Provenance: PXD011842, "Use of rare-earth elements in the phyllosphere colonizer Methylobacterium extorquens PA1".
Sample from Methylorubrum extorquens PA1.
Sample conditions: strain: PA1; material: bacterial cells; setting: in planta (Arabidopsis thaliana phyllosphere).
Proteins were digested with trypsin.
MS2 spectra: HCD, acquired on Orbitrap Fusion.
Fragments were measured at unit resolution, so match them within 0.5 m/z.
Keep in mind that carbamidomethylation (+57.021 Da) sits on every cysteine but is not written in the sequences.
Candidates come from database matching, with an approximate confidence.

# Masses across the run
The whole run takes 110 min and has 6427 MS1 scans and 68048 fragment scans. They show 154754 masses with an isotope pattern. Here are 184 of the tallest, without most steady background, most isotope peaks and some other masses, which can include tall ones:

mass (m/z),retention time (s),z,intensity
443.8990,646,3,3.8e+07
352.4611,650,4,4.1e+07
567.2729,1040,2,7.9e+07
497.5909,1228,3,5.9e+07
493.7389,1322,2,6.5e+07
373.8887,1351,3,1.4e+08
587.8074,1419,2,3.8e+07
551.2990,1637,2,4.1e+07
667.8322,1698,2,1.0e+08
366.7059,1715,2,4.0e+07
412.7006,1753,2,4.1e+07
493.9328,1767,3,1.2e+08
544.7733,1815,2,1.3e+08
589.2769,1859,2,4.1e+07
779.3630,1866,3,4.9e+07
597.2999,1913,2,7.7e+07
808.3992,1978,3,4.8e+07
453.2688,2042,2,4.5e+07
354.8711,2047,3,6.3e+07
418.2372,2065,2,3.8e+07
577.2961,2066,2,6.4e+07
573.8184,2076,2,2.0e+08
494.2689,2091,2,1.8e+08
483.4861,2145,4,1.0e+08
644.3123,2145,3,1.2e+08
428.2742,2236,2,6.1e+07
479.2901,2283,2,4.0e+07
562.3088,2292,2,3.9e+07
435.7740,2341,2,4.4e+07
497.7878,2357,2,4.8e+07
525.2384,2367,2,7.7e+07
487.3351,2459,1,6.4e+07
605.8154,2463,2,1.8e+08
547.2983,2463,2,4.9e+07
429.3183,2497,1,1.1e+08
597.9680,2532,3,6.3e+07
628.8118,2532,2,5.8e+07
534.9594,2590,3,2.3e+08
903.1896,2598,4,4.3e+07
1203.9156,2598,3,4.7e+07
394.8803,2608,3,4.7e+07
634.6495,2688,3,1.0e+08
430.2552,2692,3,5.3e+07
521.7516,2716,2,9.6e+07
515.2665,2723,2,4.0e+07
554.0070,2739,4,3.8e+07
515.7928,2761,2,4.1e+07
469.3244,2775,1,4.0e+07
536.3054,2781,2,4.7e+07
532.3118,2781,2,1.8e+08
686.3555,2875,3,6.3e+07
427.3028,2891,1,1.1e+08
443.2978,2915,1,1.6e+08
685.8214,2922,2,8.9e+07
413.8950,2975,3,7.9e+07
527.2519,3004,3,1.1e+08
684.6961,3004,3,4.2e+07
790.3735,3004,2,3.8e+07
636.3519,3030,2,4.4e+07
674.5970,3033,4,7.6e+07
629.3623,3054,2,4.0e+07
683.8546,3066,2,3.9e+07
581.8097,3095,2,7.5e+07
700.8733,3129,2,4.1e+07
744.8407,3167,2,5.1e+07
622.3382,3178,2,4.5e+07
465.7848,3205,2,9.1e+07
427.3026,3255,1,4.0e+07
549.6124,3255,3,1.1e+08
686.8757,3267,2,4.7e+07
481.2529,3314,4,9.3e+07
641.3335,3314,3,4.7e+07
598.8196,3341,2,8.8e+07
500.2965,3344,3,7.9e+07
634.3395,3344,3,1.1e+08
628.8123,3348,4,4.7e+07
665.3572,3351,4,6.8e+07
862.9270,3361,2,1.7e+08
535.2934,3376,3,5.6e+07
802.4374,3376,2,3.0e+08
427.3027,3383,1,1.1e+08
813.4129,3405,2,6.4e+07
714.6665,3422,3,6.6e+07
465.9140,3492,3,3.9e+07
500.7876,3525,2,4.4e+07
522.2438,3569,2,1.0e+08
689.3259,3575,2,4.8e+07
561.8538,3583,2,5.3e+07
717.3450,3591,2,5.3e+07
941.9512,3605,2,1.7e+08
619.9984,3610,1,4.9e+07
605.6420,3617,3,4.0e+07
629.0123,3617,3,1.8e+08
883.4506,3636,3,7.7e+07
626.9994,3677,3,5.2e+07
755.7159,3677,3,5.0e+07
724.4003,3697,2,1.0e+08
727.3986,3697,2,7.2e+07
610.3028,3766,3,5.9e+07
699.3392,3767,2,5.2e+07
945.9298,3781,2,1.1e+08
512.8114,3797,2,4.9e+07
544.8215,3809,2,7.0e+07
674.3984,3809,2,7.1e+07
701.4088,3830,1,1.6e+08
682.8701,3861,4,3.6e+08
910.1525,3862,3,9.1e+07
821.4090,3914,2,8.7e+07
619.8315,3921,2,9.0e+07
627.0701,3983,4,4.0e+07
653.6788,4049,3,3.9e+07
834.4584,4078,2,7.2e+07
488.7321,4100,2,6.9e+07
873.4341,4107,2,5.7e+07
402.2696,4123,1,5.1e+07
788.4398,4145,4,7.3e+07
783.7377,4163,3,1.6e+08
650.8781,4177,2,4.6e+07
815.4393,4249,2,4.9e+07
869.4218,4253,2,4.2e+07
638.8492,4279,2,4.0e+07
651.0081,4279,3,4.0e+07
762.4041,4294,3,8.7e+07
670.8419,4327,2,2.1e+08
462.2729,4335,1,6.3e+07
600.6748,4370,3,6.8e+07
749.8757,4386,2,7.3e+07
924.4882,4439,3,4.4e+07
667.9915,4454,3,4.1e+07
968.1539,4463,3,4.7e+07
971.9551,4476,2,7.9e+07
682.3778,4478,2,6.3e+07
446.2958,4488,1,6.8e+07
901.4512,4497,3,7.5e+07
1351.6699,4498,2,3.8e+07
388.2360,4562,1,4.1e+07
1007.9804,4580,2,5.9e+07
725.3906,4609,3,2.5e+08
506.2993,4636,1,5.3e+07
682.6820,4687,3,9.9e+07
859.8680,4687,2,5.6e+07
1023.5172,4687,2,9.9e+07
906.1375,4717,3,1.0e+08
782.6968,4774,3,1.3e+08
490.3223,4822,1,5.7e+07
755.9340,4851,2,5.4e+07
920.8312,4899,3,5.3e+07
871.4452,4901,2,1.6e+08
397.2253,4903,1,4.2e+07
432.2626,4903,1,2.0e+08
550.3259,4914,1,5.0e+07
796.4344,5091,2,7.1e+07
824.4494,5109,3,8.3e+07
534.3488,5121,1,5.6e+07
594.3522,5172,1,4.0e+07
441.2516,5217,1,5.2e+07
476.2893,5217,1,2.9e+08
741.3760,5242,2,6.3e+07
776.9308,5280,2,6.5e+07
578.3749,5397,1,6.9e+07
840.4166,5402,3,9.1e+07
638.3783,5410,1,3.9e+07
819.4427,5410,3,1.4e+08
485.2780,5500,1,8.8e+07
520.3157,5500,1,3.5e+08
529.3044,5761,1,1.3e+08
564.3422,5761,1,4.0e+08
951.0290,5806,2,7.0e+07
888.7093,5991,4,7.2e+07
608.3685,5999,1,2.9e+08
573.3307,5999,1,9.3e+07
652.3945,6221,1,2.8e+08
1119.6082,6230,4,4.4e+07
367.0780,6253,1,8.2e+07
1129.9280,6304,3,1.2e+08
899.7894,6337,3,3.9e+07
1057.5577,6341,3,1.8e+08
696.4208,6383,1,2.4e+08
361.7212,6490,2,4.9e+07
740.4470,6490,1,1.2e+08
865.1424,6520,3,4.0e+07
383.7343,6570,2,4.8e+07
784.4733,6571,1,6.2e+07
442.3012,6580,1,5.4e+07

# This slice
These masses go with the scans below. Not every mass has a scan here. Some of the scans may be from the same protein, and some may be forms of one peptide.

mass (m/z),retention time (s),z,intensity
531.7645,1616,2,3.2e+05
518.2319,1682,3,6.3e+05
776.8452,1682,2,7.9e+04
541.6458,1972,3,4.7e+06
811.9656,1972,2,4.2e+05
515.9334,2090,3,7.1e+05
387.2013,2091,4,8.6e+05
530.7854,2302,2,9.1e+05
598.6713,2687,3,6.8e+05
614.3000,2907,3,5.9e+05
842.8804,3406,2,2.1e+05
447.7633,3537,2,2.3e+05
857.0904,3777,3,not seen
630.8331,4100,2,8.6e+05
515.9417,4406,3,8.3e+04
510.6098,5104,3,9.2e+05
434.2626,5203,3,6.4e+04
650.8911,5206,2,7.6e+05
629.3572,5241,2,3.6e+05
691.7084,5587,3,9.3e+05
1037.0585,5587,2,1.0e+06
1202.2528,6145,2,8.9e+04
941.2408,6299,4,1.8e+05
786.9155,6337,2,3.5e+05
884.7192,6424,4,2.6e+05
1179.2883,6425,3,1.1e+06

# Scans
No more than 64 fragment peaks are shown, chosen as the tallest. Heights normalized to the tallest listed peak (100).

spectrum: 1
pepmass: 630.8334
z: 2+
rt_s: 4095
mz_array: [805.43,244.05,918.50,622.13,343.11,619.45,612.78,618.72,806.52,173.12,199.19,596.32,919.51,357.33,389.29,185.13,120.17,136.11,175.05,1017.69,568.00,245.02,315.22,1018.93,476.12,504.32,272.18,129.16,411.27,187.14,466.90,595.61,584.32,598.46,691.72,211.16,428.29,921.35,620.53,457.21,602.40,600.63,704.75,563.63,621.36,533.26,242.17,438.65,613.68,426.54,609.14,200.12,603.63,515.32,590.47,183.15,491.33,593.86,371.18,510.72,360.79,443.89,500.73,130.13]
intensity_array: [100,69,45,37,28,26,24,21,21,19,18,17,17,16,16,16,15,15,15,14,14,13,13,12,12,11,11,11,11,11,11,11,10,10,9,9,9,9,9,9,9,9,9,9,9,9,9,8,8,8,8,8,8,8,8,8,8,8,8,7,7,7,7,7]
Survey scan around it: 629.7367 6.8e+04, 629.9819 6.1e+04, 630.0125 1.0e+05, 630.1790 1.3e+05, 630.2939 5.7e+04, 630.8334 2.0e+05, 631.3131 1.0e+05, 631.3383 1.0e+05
Identified fragments:
- 175.05: y1
- 389.29: y3
- 504.32: y4
- 619.45: y5
- 805.43: y6
- 918.50: y7
- 1017.69: y8
- 244.05: b3
- 343.11: b4
- 371.18: y3-18
- 315.22: a4
- 622.13: precursor-18^2+
- 620.53: y5 iso1
- 806.52: y6 iso1
- 919.51: y7 iso1
Putative IDs:
- SGVVLWDDTIR (prob. 0.99)

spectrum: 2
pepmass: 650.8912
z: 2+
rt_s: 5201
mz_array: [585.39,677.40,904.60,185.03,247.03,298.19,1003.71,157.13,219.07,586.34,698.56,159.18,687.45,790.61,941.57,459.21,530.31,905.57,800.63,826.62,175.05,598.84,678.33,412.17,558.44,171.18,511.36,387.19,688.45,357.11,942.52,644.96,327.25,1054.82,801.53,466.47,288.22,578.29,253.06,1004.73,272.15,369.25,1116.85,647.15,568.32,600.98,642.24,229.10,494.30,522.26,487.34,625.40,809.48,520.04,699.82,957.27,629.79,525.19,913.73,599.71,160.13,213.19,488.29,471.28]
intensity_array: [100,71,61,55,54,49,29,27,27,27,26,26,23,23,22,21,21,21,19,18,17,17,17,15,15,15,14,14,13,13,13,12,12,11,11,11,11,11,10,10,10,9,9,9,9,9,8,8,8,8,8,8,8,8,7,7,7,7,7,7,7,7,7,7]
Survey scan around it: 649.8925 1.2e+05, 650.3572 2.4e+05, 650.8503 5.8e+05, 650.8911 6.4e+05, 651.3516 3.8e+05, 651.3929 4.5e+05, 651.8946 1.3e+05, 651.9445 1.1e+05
Identified fragments:
- 175.05: y1
- 459.21: y4
- 530.31: y5
- 677.40: y6
- 790.61: y7
- 904.60: y8
- 1003.71: y9
- 1116.85: y10
- 185.03: b2
- 298.19: b3
- 511.36: b5
- 272.15: y2-17
- 494.30: b5-17
- 369.25: a4
- 157.13: a2 or y1-18
- 678.33: y6 iso1
- 905.57: y8 iso1
- 1004.73: y9 iso1
Putative IDs:
- AILVNIFAGINR (prob. 0.99)

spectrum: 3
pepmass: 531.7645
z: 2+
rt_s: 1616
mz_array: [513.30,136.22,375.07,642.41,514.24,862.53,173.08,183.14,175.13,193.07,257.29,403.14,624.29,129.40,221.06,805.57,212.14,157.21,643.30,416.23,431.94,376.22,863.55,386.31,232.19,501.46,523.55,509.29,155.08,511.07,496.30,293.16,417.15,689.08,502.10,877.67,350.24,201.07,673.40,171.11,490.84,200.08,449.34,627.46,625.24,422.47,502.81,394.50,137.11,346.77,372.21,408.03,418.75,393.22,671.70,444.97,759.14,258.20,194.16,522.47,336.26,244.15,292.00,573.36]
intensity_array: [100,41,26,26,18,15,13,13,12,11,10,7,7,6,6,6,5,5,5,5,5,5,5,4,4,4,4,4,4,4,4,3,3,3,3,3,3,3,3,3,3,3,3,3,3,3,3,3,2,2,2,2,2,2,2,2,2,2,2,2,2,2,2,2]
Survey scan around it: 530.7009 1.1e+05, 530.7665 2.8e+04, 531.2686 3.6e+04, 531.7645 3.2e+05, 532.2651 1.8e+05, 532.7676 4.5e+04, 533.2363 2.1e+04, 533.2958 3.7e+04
Identified fragments:
- 175.13: y1
- 416.23: y4
- 513.30: y5
- 257.29: y5^2+
- 642.41: y6
- 862.53: y8
- 201.07: b2
- 496.30: y5-17
- 183.14: b2-18
- 403.14: b4-18
- 173.08: a2
- 393.22: a4
- 136.22: Y immonium
- 514.24: y5 iso1
- 643.30: y6 iso1
- 863.55: y8 iso1
Putative IDs:
- EAGYEPAAVR (prob. 0.99)

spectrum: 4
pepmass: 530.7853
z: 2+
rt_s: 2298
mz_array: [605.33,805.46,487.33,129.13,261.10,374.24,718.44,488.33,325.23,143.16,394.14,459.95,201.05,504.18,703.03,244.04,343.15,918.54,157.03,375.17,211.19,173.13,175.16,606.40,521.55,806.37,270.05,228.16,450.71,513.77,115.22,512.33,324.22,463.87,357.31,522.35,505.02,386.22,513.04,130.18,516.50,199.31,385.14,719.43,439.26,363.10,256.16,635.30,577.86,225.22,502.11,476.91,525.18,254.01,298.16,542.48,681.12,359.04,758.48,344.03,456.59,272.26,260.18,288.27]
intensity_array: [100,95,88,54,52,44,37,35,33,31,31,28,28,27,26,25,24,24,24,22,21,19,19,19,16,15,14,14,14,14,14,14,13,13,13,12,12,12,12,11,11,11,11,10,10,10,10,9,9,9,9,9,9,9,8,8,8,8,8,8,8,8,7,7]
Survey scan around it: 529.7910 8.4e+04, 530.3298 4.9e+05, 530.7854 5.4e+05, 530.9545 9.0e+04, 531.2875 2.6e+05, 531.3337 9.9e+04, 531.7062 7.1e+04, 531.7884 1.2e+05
Identified fragments:
- 175.16: y1
- 504.18: y4
- 605.33: y5
- 718.44: y6
- 805.46: y7
- 918.54: y8
- 459.95: y8^2+
- 143.16: b2
- 256.16: b3
- 343.15: b4
- 325.23: b4-18
- 115.22: a2
- 228.16: a3
- 505.02: y4 iso1
- 606.40: y5 iso1
- 719.43: y6 iso1
- 806.37: y7 iso1
Putative IDs:
- AALSLTEAER (prob. 0.99)

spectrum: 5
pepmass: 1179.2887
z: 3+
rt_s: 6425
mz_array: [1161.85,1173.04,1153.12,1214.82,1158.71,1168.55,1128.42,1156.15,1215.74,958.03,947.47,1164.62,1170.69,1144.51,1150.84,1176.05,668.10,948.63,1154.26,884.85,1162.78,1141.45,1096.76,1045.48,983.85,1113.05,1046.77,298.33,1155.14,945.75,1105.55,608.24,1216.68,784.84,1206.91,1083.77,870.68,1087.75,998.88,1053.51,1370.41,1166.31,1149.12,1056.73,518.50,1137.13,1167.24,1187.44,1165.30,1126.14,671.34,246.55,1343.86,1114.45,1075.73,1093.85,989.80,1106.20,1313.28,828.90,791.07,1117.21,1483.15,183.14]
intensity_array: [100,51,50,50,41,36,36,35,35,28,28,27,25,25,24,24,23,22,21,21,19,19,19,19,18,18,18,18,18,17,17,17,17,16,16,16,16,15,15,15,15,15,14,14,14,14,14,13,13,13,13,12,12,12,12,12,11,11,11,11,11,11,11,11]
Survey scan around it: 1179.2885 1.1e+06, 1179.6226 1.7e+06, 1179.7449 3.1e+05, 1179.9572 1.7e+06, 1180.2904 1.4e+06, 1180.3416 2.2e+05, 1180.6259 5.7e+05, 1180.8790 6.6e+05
Identified fragments:
- 947.47: y8
- 1046.77: y9
- 1214.82: y11
- 1343.86: y12
- 1141.45: y31^3+
- 671.34: b13^2+
- 1161.85: b22^2+
- 884.85: y16^2+ or b17^2+
- 1215.74: y11 iso1
Putative IDs:
- GGMDIEEIAAKEPEALIQVVVEPAVGLQQFQAR (prob. 0.90)

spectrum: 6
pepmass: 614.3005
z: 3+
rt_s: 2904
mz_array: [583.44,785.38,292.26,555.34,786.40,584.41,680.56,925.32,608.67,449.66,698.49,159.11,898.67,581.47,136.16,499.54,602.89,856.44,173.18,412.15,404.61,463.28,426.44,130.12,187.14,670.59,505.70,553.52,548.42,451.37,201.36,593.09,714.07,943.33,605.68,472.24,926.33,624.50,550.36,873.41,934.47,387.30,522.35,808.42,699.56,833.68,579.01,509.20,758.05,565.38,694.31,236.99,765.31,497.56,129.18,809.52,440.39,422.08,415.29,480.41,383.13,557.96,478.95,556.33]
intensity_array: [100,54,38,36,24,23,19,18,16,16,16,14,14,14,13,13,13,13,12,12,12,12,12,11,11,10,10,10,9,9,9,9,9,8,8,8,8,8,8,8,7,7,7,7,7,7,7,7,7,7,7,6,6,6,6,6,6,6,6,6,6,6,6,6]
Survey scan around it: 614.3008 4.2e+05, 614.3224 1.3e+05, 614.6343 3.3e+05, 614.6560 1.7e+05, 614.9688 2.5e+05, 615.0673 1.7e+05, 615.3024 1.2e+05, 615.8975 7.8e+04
Identified fragments:
- 387.30: y3
- 583.44: y5
- 292.26: y5^2+
- 698.49: y6
- 898.67: y8
- 187.14: b2
- 785.38: b7
- 856.44: b8
- 943.33: b9
- 472.24: b9^2+
- 680.56: y6-18
- 463.28: b9-18^2+
- 159.11: a2
- 584.41: y5 iso1
- 699.56: y6 iso1
- 786.40: b7 iso1
Putative IDs:
- GESHVDCASLSDPVLVR (prob. 0.99)

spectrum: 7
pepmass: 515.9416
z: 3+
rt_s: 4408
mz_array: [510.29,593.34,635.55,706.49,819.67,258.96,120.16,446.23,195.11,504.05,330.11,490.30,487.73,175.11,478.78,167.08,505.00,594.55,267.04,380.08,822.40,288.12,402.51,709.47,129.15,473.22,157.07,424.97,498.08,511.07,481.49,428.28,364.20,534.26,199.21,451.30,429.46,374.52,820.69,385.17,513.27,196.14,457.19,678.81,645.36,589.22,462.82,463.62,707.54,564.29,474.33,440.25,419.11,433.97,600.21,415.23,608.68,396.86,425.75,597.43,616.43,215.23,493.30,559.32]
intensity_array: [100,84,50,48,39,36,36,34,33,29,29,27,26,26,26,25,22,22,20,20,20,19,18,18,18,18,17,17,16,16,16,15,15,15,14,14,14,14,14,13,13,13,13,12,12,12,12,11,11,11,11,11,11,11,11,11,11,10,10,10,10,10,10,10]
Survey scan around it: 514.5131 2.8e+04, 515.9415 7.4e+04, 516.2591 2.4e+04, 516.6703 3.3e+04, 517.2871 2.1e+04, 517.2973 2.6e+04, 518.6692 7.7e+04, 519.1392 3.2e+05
Identified fragments:
- 175.11: y1
- 288.12: y2
- 195.11: y3^2+
- 446.23: y4
- 593.34: y5
- 706.49: y6
- 819.67: y7
- 478.78: y8^2+
- 635.55: y11^2+
- 364.20: b6^2+
- 157.07: y1-18
- 428.28: y4-18
- 330.11: b3-18
- 510.29: precursor-18^3+
- 120.16: F immonium
- 707.54: y6 iso1
- 820.69: y7 iso1
Putative IDs:
- EM(ox)AIEHLLFGTIR (prob. 0.99)

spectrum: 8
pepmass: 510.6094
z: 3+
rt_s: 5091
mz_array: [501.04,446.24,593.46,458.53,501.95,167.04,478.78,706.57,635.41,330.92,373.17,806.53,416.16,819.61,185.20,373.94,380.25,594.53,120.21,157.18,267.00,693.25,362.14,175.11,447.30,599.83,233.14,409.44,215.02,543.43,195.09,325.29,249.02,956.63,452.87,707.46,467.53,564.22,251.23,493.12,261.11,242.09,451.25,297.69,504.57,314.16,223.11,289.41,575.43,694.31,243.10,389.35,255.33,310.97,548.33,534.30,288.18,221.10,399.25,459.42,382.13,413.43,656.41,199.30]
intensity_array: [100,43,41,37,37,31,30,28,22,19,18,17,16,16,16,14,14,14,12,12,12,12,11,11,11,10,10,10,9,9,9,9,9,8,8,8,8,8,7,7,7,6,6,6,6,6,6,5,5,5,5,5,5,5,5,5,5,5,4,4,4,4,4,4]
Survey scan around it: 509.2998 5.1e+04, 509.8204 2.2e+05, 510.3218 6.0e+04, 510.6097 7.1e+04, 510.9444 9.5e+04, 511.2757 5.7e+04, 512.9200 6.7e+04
Against scan 7, this peptide measures about 16.00 Da lighter. The peaks in common include scan 7's y1, y4, y5, y6, y7, y8^2+ and y11^2+.
Identified fragments:
- 175.11: y1
- 389.35: y3
- 446.24: y4
- 593.46: y5
- 706.57: y6
- 819.61: y7
- 956.63: y8
- 478.78: y8^2+
- 599.83: y10^2+
- 635.41: y11^2+
- 261.11: b2
- 157.18: y1-18
- 575.43: y5-18
- 806.53: b7-18
- 233.14: a2
- 120.21: F immonium
- 447.30: y4 iso1
- 594.53: y5 iso1
- 707.46: y6 iso1
Putative IDs:
- EMAIEHLLFGTIR (prob. 0.99)

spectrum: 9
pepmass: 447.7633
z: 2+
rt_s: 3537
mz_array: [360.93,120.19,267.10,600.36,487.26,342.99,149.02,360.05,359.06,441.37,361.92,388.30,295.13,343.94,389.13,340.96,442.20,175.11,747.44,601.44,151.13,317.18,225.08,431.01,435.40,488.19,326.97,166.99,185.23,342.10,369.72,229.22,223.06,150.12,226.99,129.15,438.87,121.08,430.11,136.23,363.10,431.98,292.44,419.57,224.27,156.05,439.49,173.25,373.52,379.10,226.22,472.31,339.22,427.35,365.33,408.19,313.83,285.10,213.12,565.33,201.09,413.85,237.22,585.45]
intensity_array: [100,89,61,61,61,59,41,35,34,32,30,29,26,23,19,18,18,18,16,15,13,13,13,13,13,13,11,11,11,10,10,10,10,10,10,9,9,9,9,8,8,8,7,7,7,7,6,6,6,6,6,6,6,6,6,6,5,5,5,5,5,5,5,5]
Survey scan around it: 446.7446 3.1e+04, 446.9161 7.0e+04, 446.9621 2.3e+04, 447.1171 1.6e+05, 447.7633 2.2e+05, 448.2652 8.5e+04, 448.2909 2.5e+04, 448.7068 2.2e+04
Identified fragments:
- 175.11: y1
- 317.18: y3
- 388.30: y4
- 487.26: y5
- 600.36: y6
- 747.44: y7
- 295.13: b2
- 408.19: b3
- 267.10: a2
- 438.87: precursor-18^2+
- 488.19: y5 iso1
- 601.44: y6 iso1
Putative IDs:
- FFLVAAAR (prob. 0.99)

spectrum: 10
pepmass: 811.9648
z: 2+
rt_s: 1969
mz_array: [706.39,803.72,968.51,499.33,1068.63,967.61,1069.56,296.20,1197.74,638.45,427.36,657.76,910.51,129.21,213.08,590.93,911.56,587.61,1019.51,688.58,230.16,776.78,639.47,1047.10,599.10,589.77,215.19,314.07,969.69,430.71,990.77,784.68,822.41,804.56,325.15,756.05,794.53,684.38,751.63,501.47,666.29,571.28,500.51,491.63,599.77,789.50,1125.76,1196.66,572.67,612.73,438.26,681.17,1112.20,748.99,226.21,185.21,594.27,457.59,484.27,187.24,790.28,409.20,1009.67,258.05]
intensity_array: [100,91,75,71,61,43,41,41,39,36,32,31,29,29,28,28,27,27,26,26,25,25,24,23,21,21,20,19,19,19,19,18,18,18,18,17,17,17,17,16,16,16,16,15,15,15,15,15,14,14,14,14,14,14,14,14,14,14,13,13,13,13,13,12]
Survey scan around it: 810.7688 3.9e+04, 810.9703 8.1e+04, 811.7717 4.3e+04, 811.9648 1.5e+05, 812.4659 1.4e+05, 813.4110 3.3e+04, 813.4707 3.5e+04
Identified fragments:
- 499.33: y4
- 684.38: y6
- 910.51: y8
- 967.61: y9
- 484.27: y9^2+
- 1068.63: y10
- 1196.66: y11
- 599.10: y11^2+
- 706.39: y13^2+
- 213.08: b2
- 427.36: b4
- 296.20: b3-18
- 638.45: b6-18
- 185.21: a2
- 500.51: y4 iso1
- 1069.56: y10 iso1
Putative IDs:
- LVTLQTGPEGKPVQR (prob. 0.99)

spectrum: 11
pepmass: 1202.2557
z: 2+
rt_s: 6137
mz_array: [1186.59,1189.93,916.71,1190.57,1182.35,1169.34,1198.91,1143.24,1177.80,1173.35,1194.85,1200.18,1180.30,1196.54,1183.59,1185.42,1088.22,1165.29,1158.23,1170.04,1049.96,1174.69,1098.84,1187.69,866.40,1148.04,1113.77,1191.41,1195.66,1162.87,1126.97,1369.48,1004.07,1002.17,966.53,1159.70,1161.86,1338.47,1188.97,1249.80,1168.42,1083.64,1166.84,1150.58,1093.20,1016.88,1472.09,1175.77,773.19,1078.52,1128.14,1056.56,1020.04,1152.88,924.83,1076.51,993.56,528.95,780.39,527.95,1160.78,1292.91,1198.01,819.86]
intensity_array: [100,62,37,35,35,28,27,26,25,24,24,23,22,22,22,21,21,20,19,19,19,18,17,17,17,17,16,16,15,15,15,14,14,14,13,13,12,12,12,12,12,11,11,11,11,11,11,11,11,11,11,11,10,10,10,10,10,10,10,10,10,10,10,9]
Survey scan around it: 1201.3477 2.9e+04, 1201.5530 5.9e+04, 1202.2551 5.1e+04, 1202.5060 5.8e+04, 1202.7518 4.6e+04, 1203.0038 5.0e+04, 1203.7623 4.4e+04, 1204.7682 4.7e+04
Identified fragments: nothing assigned
Putative IDs: no peptide assigned

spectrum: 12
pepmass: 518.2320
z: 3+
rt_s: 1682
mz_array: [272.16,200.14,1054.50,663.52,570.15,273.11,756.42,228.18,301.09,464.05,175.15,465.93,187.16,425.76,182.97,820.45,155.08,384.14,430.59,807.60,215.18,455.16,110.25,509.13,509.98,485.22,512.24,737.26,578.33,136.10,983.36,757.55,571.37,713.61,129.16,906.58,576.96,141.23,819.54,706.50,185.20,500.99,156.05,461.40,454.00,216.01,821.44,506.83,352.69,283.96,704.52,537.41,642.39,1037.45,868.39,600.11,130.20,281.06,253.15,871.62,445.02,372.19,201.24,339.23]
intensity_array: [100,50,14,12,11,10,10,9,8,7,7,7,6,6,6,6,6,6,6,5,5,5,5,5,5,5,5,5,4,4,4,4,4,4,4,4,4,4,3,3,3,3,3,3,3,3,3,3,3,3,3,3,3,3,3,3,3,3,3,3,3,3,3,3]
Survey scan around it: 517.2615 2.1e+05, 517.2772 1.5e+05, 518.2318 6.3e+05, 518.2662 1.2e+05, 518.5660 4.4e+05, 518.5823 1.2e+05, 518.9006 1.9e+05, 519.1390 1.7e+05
Identified fragments:
- 175.15: y1
- 272.16: y2
- 756.42: y7
- 570.15: y10^2+
- 663.52: y12^2+
- 228.18: b2
- 200.14: a2
- 110.25: H immonium
- 757.55: y7 iso1
Putative IDs:
- NIADMHDPSQGDPR (prob. 0.90)

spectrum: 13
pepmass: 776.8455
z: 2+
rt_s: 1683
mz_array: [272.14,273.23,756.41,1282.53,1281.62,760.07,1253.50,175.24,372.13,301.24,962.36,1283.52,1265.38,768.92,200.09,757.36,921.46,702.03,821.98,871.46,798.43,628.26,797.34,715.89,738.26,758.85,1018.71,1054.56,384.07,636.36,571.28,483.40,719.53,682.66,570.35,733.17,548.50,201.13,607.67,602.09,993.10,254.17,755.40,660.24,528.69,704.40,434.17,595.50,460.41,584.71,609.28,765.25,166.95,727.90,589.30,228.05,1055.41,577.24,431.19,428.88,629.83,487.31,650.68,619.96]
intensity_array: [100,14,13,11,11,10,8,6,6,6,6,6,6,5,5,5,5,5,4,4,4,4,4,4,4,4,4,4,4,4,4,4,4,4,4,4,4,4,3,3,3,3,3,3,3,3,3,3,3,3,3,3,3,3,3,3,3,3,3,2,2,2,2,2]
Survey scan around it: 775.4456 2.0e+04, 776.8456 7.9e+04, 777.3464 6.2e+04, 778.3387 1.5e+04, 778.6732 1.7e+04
Same neutral mass as scan 12, at another charge and at about the same time. The peaks in common include that scan's y1, y2, y7 and y10^2+.
Identified fragments:
- 175.24: y1
- 272.14: y2
- 756.41: y7
- 871.46: y8
- 570.35: y10^2+
- 797.34: b7
- 1281.62: b12
- 254.17: y2-18
- 757.36: y7 iso1
Putative IDs:
- NIADMHDPSQGDPR (prob. 0.99)

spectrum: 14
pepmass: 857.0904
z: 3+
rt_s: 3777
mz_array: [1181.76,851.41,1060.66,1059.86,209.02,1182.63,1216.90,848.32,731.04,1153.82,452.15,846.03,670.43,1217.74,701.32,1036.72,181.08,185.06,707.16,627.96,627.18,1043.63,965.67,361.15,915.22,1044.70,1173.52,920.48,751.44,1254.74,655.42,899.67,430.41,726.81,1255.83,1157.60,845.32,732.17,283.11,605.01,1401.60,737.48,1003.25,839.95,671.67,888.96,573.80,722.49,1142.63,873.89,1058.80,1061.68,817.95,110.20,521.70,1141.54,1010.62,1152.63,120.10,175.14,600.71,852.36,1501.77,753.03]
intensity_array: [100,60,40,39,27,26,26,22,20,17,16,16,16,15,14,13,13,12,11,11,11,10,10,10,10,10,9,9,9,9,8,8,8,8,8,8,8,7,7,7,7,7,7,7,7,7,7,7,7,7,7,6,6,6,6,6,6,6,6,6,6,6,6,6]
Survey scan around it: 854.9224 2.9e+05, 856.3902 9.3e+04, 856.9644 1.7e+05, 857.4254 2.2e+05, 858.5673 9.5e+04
Identified fragments:
- 175.14: y1
- 283.11: y5^2+
- 731.04: y15^2+
- 845.32: y17^2+
- 1059.86: y21^2+
- 1152.63: y23^2+
- 1216.90: y25^2+
- 209.02: b2
- 452.15: b5
- 605.01: b12^2+
- 817.95: b18^2+
- 1003.25: b21^2+
- 1173.52: y11-17
- 181.08: a2
- 851.41: precursor-18^3+
- 120.10: F immonium
Putative IDs:
- HAGGEPANFLDVGGGASPDRVATAFR (prob. 0.90)

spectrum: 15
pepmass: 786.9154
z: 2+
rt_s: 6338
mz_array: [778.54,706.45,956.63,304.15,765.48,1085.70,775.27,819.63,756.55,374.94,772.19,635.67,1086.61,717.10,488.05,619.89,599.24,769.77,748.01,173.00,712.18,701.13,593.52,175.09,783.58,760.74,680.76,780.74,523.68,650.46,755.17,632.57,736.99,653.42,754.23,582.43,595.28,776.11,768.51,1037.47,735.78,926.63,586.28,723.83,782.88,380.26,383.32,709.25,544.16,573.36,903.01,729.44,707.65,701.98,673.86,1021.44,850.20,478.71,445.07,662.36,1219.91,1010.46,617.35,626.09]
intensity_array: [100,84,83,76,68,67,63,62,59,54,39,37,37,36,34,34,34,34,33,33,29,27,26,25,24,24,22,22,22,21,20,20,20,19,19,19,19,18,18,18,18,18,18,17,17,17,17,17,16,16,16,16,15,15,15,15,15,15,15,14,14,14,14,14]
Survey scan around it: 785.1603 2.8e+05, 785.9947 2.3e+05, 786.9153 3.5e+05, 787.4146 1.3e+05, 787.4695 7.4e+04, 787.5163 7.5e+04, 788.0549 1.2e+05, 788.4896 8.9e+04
Against scan 8, this peptide measures about 43.01 Da heavier. Shared peaks include scan 8's y1, y5, y6, y7, y8 and y11^2+. Moved by the same mass: scan 8's b2 to 304.15.
Identified fragments:
- 175.09: y1
- 593.52: y5
- 706.45: y6
- 819.63: y7
- 956.63: y8
- 1085.70: y9
- 635.67: y11^2+
- 701.13: y12^2+
- 173.00: b1
- 304.15: b2
- 374.94: b3
- 488.05: b4
- 617.35: b5
- 754.23: b6
- 599.24: b5-18
- 1086.61: y9 iso1
Putative IDs:
- (carb)-EMAIEHLLFGTIR (prob. 0.90)

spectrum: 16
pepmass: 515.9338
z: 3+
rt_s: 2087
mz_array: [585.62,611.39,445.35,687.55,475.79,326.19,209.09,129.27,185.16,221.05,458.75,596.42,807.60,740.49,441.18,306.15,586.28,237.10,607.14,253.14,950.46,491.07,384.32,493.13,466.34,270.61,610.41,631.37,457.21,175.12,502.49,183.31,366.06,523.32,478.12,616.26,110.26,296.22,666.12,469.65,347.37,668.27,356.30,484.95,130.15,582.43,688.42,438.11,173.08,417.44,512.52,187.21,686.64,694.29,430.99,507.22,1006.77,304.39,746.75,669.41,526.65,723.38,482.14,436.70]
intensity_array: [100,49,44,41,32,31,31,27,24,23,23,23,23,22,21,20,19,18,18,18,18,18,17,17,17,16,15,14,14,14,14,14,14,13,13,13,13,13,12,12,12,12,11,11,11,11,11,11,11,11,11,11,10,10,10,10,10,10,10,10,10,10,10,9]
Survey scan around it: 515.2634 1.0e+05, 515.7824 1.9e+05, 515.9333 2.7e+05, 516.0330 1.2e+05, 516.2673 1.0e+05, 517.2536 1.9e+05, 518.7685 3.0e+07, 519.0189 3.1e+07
Identified fragments:
- 175.12: y1
- 304.39: y2
- 441.18: y3
- 611.39: y5
- 740.49: y6
- 950.46: y8
- 475.79: y8^2+
- 445.35: y11^3+
- 596.42: b5
- 347.37: b6^2+
- 686.64: b12^2+
- 523.32: y4-17
- 185.16: a2
- 110.26: H immonium
Putative IDs:
- LVHDMPLEAVHER (prob. 0.99)

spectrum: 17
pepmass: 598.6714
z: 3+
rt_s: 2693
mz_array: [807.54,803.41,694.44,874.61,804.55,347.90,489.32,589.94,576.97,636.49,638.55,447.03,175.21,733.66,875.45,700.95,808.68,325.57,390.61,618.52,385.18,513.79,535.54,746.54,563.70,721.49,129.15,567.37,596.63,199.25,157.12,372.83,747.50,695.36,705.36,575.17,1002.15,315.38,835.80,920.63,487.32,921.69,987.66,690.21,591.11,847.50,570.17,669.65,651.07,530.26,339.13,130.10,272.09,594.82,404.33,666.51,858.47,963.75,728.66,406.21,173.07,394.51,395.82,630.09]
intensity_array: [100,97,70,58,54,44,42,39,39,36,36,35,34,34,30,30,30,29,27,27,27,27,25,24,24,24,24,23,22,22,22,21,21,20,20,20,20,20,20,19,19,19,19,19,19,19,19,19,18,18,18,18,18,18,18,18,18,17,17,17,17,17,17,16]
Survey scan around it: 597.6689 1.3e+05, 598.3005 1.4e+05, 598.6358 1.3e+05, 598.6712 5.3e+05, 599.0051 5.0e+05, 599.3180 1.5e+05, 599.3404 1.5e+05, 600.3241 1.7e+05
Identified fragments:
- 175.21: y1
- 489.32: y5
- 618.52: y6
- 746.54: y7
- 803.41: y8
- 874.61: y9
- 987.66: y10
- 694.44: b7
- 347.90: b7^2+
- 807.54: b8
- 404.33: b8^2+
- 920.63: b9
- 487.32: b10-18^2+
- 666.51: a7
- 695.36: b7 iso1
- 804.55: y8 iso1
- 808.68: b8 iso1
- 875.45: y9 iso1
Putative IDs:
- VRNPGIGIIAGQEATAAR (prob. 0.99)

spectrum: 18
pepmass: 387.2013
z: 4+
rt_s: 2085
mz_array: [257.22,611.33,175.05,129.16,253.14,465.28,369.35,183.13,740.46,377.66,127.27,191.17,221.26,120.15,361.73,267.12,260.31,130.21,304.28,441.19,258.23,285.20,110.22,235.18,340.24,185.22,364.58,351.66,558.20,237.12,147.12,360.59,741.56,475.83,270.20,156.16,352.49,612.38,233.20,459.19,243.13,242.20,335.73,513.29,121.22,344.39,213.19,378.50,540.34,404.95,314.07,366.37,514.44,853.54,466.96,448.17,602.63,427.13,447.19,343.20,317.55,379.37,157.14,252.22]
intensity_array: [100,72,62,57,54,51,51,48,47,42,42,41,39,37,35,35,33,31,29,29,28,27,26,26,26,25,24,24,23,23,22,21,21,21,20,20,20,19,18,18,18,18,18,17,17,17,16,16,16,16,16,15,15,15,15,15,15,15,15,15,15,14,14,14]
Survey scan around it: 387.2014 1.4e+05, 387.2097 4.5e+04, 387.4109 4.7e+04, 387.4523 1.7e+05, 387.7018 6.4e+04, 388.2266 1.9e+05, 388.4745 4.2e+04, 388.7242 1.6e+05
Same neutral mass as scan 16, in a different charge state and at about the same time. Shared peaks include that scan's y1, y2, y3, y5, y6 and y8^2+.
Identified fragments:
- 175.05: y1
- 304.28: y2
- 441.19: y3
- 221.26: y3^2+
- 540.34: y4
- 611.33: y5
- 740.46: y6
- 853.54: y7
- 427.13: y7^2+
- 475.83: y8^2+
- 213.19: b2
- 465.28: b4
- 233.20: b4^2+
- 447.19: b4-18
- 185.22: a2
- 110.22: H immonium
- 612.38: y5 iso1
- 741.56: y6 iso1
Putative IDs:
- LVHDMPLEAVHER (prob. 0.99)

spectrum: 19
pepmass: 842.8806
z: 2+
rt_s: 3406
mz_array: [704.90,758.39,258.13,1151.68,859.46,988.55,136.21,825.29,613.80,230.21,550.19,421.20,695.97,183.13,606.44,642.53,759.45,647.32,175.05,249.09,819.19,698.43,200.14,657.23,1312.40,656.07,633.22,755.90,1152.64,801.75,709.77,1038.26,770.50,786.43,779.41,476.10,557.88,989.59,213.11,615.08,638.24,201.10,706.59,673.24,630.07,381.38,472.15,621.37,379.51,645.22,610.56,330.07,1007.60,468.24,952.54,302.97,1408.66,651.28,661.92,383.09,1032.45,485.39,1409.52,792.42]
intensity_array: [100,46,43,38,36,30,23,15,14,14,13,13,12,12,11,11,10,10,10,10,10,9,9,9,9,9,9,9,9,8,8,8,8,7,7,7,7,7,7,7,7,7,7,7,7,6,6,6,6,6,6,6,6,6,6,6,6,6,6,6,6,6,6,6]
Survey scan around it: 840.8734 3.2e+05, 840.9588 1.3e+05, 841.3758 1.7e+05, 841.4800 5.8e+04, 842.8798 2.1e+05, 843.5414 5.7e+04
Identified fragments:
- 175.05: y1
- 758.39: y6
- 859.46: y7
- 988.55: y8
- 1151.68: y9
- 1408.66: y11
- 704.90: y11^2+
- 786.43: y12^2+
- 421.20: y7-18^2+
- 647.32: y10-18^2+
- 695.97: y11-18^2+
- 249.09: a2
- 136.21: Y immonium
- 759.45: y6 iso1
- 989.59: y8 iso1
- 1152.64: y9 iso1
- 1409.52: y11 iso1
Putative IDs:
- LYPCYETPEELDR (prob. 0.99)

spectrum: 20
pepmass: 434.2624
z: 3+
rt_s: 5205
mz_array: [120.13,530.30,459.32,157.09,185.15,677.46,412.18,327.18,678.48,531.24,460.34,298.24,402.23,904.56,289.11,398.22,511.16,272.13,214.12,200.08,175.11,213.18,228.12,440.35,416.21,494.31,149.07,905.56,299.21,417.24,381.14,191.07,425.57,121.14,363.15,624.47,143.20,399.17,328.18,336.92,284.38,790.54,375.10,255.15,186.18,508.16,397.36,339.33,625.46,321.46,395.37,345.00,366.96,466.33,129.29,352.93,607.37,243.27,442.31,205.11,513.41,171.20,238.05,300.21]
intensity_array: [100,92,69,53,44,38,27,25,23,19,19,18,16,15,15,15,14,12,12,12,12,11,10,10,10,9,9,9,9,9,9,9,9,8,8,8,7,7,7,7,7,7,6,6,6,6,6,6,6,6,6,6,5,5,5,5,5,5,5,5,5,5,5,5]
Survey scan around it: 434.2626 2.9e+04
The same neutral mass as scan 2, at another charge and at about the same time. Shared peaks include that scan's b2, b3, y1, y4, y5, y6, y7 and y8.
Identified fragments:
- 175.11: y1
- 289.11: y2
- 402.23: y3
- 459.32: y4
- 530.30: y5
- 677.46: y6
- 339.33: y6^2+
- 790.54: y7
- 904.56: y8
- 185.15: b2
- 298.24: b3
- 397.36: b4
- 624.47: b6
- 272.13: y2-17
- 494.31: b5-17
- 157.09: y1-18 or a2
- 120.13: F immonium
- 460.34: y4 iso1
- 531.24: y5 iso1
- 905.56: y8 iso1
Putative IDs:
- AILVNIFAGINR (prob. 0.99)

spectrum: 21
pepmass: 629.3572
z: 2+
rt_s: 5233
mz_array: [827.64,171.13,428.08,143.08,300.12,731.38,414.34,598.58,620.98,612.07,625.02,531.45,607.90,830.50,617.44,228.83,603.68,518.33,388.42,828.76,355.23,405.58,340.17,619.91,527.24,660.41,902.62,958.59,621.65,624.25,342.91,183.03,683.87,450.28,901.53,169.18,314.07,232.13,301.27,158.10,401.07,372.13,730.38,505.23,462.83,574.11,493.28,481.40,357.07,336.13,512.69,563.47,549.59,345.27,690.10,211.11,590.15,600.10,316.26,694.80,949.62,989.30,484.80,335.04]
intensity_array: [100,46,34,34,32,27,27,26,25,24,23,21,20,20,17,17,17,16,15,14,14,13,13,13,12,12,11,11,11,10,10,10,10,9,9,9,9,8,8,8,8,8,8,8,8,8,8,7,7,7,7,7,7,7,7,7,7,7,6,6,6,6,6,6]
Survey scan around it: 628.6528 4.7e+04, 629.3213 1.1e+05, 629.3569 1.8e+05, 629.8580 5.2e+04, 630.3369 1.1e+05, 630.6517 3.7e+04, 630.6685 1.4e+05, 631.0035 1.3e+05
Identified fragments:
- 518.33: y4
- 617.44: y5
- 730.38: y6
- 827.64: y7
- 414.34: y7^2+
- 958.59: y8
- 171.13: b2
- 300.12: b3
- 158.10: y1-17
- 143.08: a2
- 828.76: y7 iso1
Putative IDs:
- GLEMPIVIMVR (prob. 0.99)

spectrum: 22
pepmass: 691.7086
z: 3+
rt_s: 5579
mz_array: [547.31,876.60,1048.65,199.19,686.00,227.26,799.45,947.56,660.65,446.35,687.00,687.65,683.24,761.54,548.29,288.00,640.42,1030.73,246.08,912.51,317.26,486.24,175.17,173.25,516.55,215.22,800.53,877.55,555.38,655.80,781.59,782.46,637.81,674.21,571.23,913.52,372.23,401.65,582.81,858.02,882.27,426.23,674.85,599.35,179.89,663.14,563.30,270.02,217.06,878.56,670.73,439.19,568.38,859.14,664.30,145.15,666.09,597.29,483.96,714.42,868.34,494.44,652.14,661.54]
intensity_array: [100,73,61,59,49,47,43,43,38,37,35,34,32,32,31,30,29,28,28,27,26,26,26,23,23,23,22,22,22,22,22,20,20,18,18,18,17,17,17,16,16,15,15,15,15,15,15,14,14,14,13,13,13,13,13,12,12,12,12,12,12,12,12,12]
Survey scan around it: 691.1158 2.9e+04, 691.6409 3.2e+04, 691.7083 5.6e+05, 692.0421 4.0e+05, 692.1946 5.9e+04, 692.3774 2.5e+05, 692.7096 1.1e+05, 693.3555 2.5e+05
Identified fragments:
- 175.17: y1
- 246.08: y2
- 317.26: y3
- 446.35: y4
- 547.31: y5
- 761.54: y7
- 876.60: y8
- 947.56: y9
- 1048.65: y10
- 637.81: y12^2+
- 227.26: b2
- 799.45: b8
- 912.51: b9
- 599.35: b12^2+
- 199.19: a2
- 686.00: precursor-18^3+
- 548.29: y5 iso1
- 800.53: b8 iso1
- 877.55: y8 iso1
- 913.52: b9 iso1
Putative IDs:
- ILAESGLDLITADTLTEAAR (prob. 0.99)

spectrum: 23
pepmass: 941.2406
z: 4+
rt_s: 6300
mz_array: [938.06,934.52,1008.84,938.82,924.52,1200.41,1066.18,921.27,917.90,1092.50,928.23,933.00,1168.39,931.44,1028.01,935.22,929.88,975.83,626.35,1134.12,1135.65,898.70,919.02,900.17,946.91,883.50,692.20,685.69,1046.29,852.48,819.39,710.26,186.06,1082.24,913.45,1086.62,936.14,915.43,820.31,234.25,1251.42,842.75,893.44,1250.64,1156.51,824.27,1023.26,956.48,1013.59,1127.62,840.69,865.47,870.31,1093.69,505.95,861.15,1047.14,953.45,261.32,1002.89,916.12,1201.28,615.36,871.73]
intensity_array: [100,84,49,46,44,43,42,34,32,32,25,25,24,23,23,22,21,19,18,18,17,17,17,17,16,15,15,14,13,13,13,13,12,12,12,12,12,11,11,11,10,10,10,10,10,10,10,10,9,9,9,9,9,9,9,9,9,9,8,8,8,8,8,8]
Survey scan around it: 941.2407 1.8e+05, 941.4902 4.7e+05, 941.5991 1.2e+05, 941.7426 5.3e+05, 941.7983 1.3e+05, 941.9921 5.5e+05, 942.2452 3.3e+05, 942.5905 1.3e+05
Identified fragments:
- 852.48: y8
- 1250.64: y12
- 1008.84: y28^3+
- 261.32: b2
- 626.35: b5
- 1200.41: b21^2+
- 946.91: y18^2+ or y26^3+
Putative IDs:
- IFVEHLGEAIFRDDLDNSVLDLGDLLTHEGPALK (prob. 0.90)

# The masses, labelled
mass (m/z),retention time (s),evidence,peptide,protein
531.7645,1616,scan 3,EAGYEPAAVR,gltX2
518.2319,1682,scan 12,NIADMHDPSQGDPR,mtkA
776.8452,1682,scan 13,NIADMHDPSQGDPR,mtkA
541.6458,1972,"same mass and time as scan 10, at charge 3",LVTLQTGPEGKPVQR,mtkA
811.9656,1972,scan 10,LVTLQTGPEGKPVQR,mtkA
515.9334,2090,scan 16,LVHDMPLEAVHER,gltX2
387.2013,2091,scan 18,LVHDMPLEAVHER,gltX2
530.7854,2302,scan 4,AALSLTEAER,gltX2
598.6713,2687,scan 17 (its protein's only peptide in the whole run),VRNPGIGIIAGQEATAAR,Trypsin-like peptidase domain-containing protein (A0AAX3WHE2) (rests on one peptide)
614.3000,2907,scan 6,GESHVDCASLSDPVLVR,gltX2
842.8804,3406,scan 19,LYPCYETPEELDR,gltX2
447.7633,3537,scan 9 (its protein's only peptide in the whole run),FFLVAAAR,Spore protein YkvP/CgeB glycosyl transferase-like domain-containing protein (A0A1S1P1P6) (rests on one peptide)
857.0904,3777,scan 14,HAGGEPANFLDVGGGASPDRVATAFR,mtkA
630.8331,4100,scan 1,SGVVLWDDTIR,Ornithine decarboxylase (A0A2N9AWR7)
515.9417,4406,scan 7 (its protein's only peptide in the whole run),EM(ox)AIEHLLFGTIR,Uncharacterized protein (A0AAX3WLG7) (rests on one peptide)
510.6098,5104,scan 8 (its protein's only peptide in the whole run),EMAIEHLLFGTIR,Uncharacterized protein (A0AAX3WLG7) (rests on one peptide)
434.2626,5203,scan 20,AILVNIFAGINR,mtkA
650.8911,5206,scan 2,AILVNIFAGINR,mtkA
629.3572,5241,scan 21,GLEMPIVIMVR,Ornithine decarboxylase (A0A2N9AWR7)
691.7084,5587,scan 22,ILAESGLDLITADTLTEAAR,mtkA
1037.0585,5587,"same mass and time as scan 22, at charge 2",ILAESGLDLITADTLTEAAR,mtkA
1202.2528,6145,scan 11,unknown,-
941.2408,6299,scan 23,IFVEHLGEAIFRDDLDNSVLDLGDLLTHEGPALK,Ornithine decarboxylase (A0A2N9AWR7)
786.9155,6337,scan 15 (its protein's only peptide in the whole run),(carb)-EMAIEHLLFGTIR,Uncharacterized protein (A0AAX3WLG7) (rests on one peptide)
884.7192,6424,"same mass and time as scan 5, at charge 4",GGMDIEEIAAKEPEALIQVVVEPAVGLQQFQAR,mtkA
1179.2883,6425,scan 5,GGMDIEEIAAKEPEALIQVVVEPAVGLQQFQAR,mtkA

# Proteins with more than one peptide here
- Scans 1, 21 and 23: 3 peptides of Ornithine decarboxylase (TK0001_5196, A0A2N9AWR7, Methylorubrum extorquens). These scans cover residues 86-96, 178-211 and 454-464 of its 781 residues.
- Scans 2, 5, 10, 12, 13, 14, 20 and 22: 6 peptides of Succinate--CoA ligase [ADP-forming] subunit beta (mtkA, A0A1S1P402, Methylorubrum extorquens). These scans cover residues 81-95, 129-161, 228-241, 278-303, 313-324 and 360-379 of its 390 residues.
- Scans 3, 4, 6, 16, 18 and 19: 5 peptides of Glutamate--tRNA ligase 2 (gltX2, A9W982, Methylorubrum extorquens). These scans cover residues 96-108, 125-134, 163-179, 257-266 and 315-327 of its 449 residues.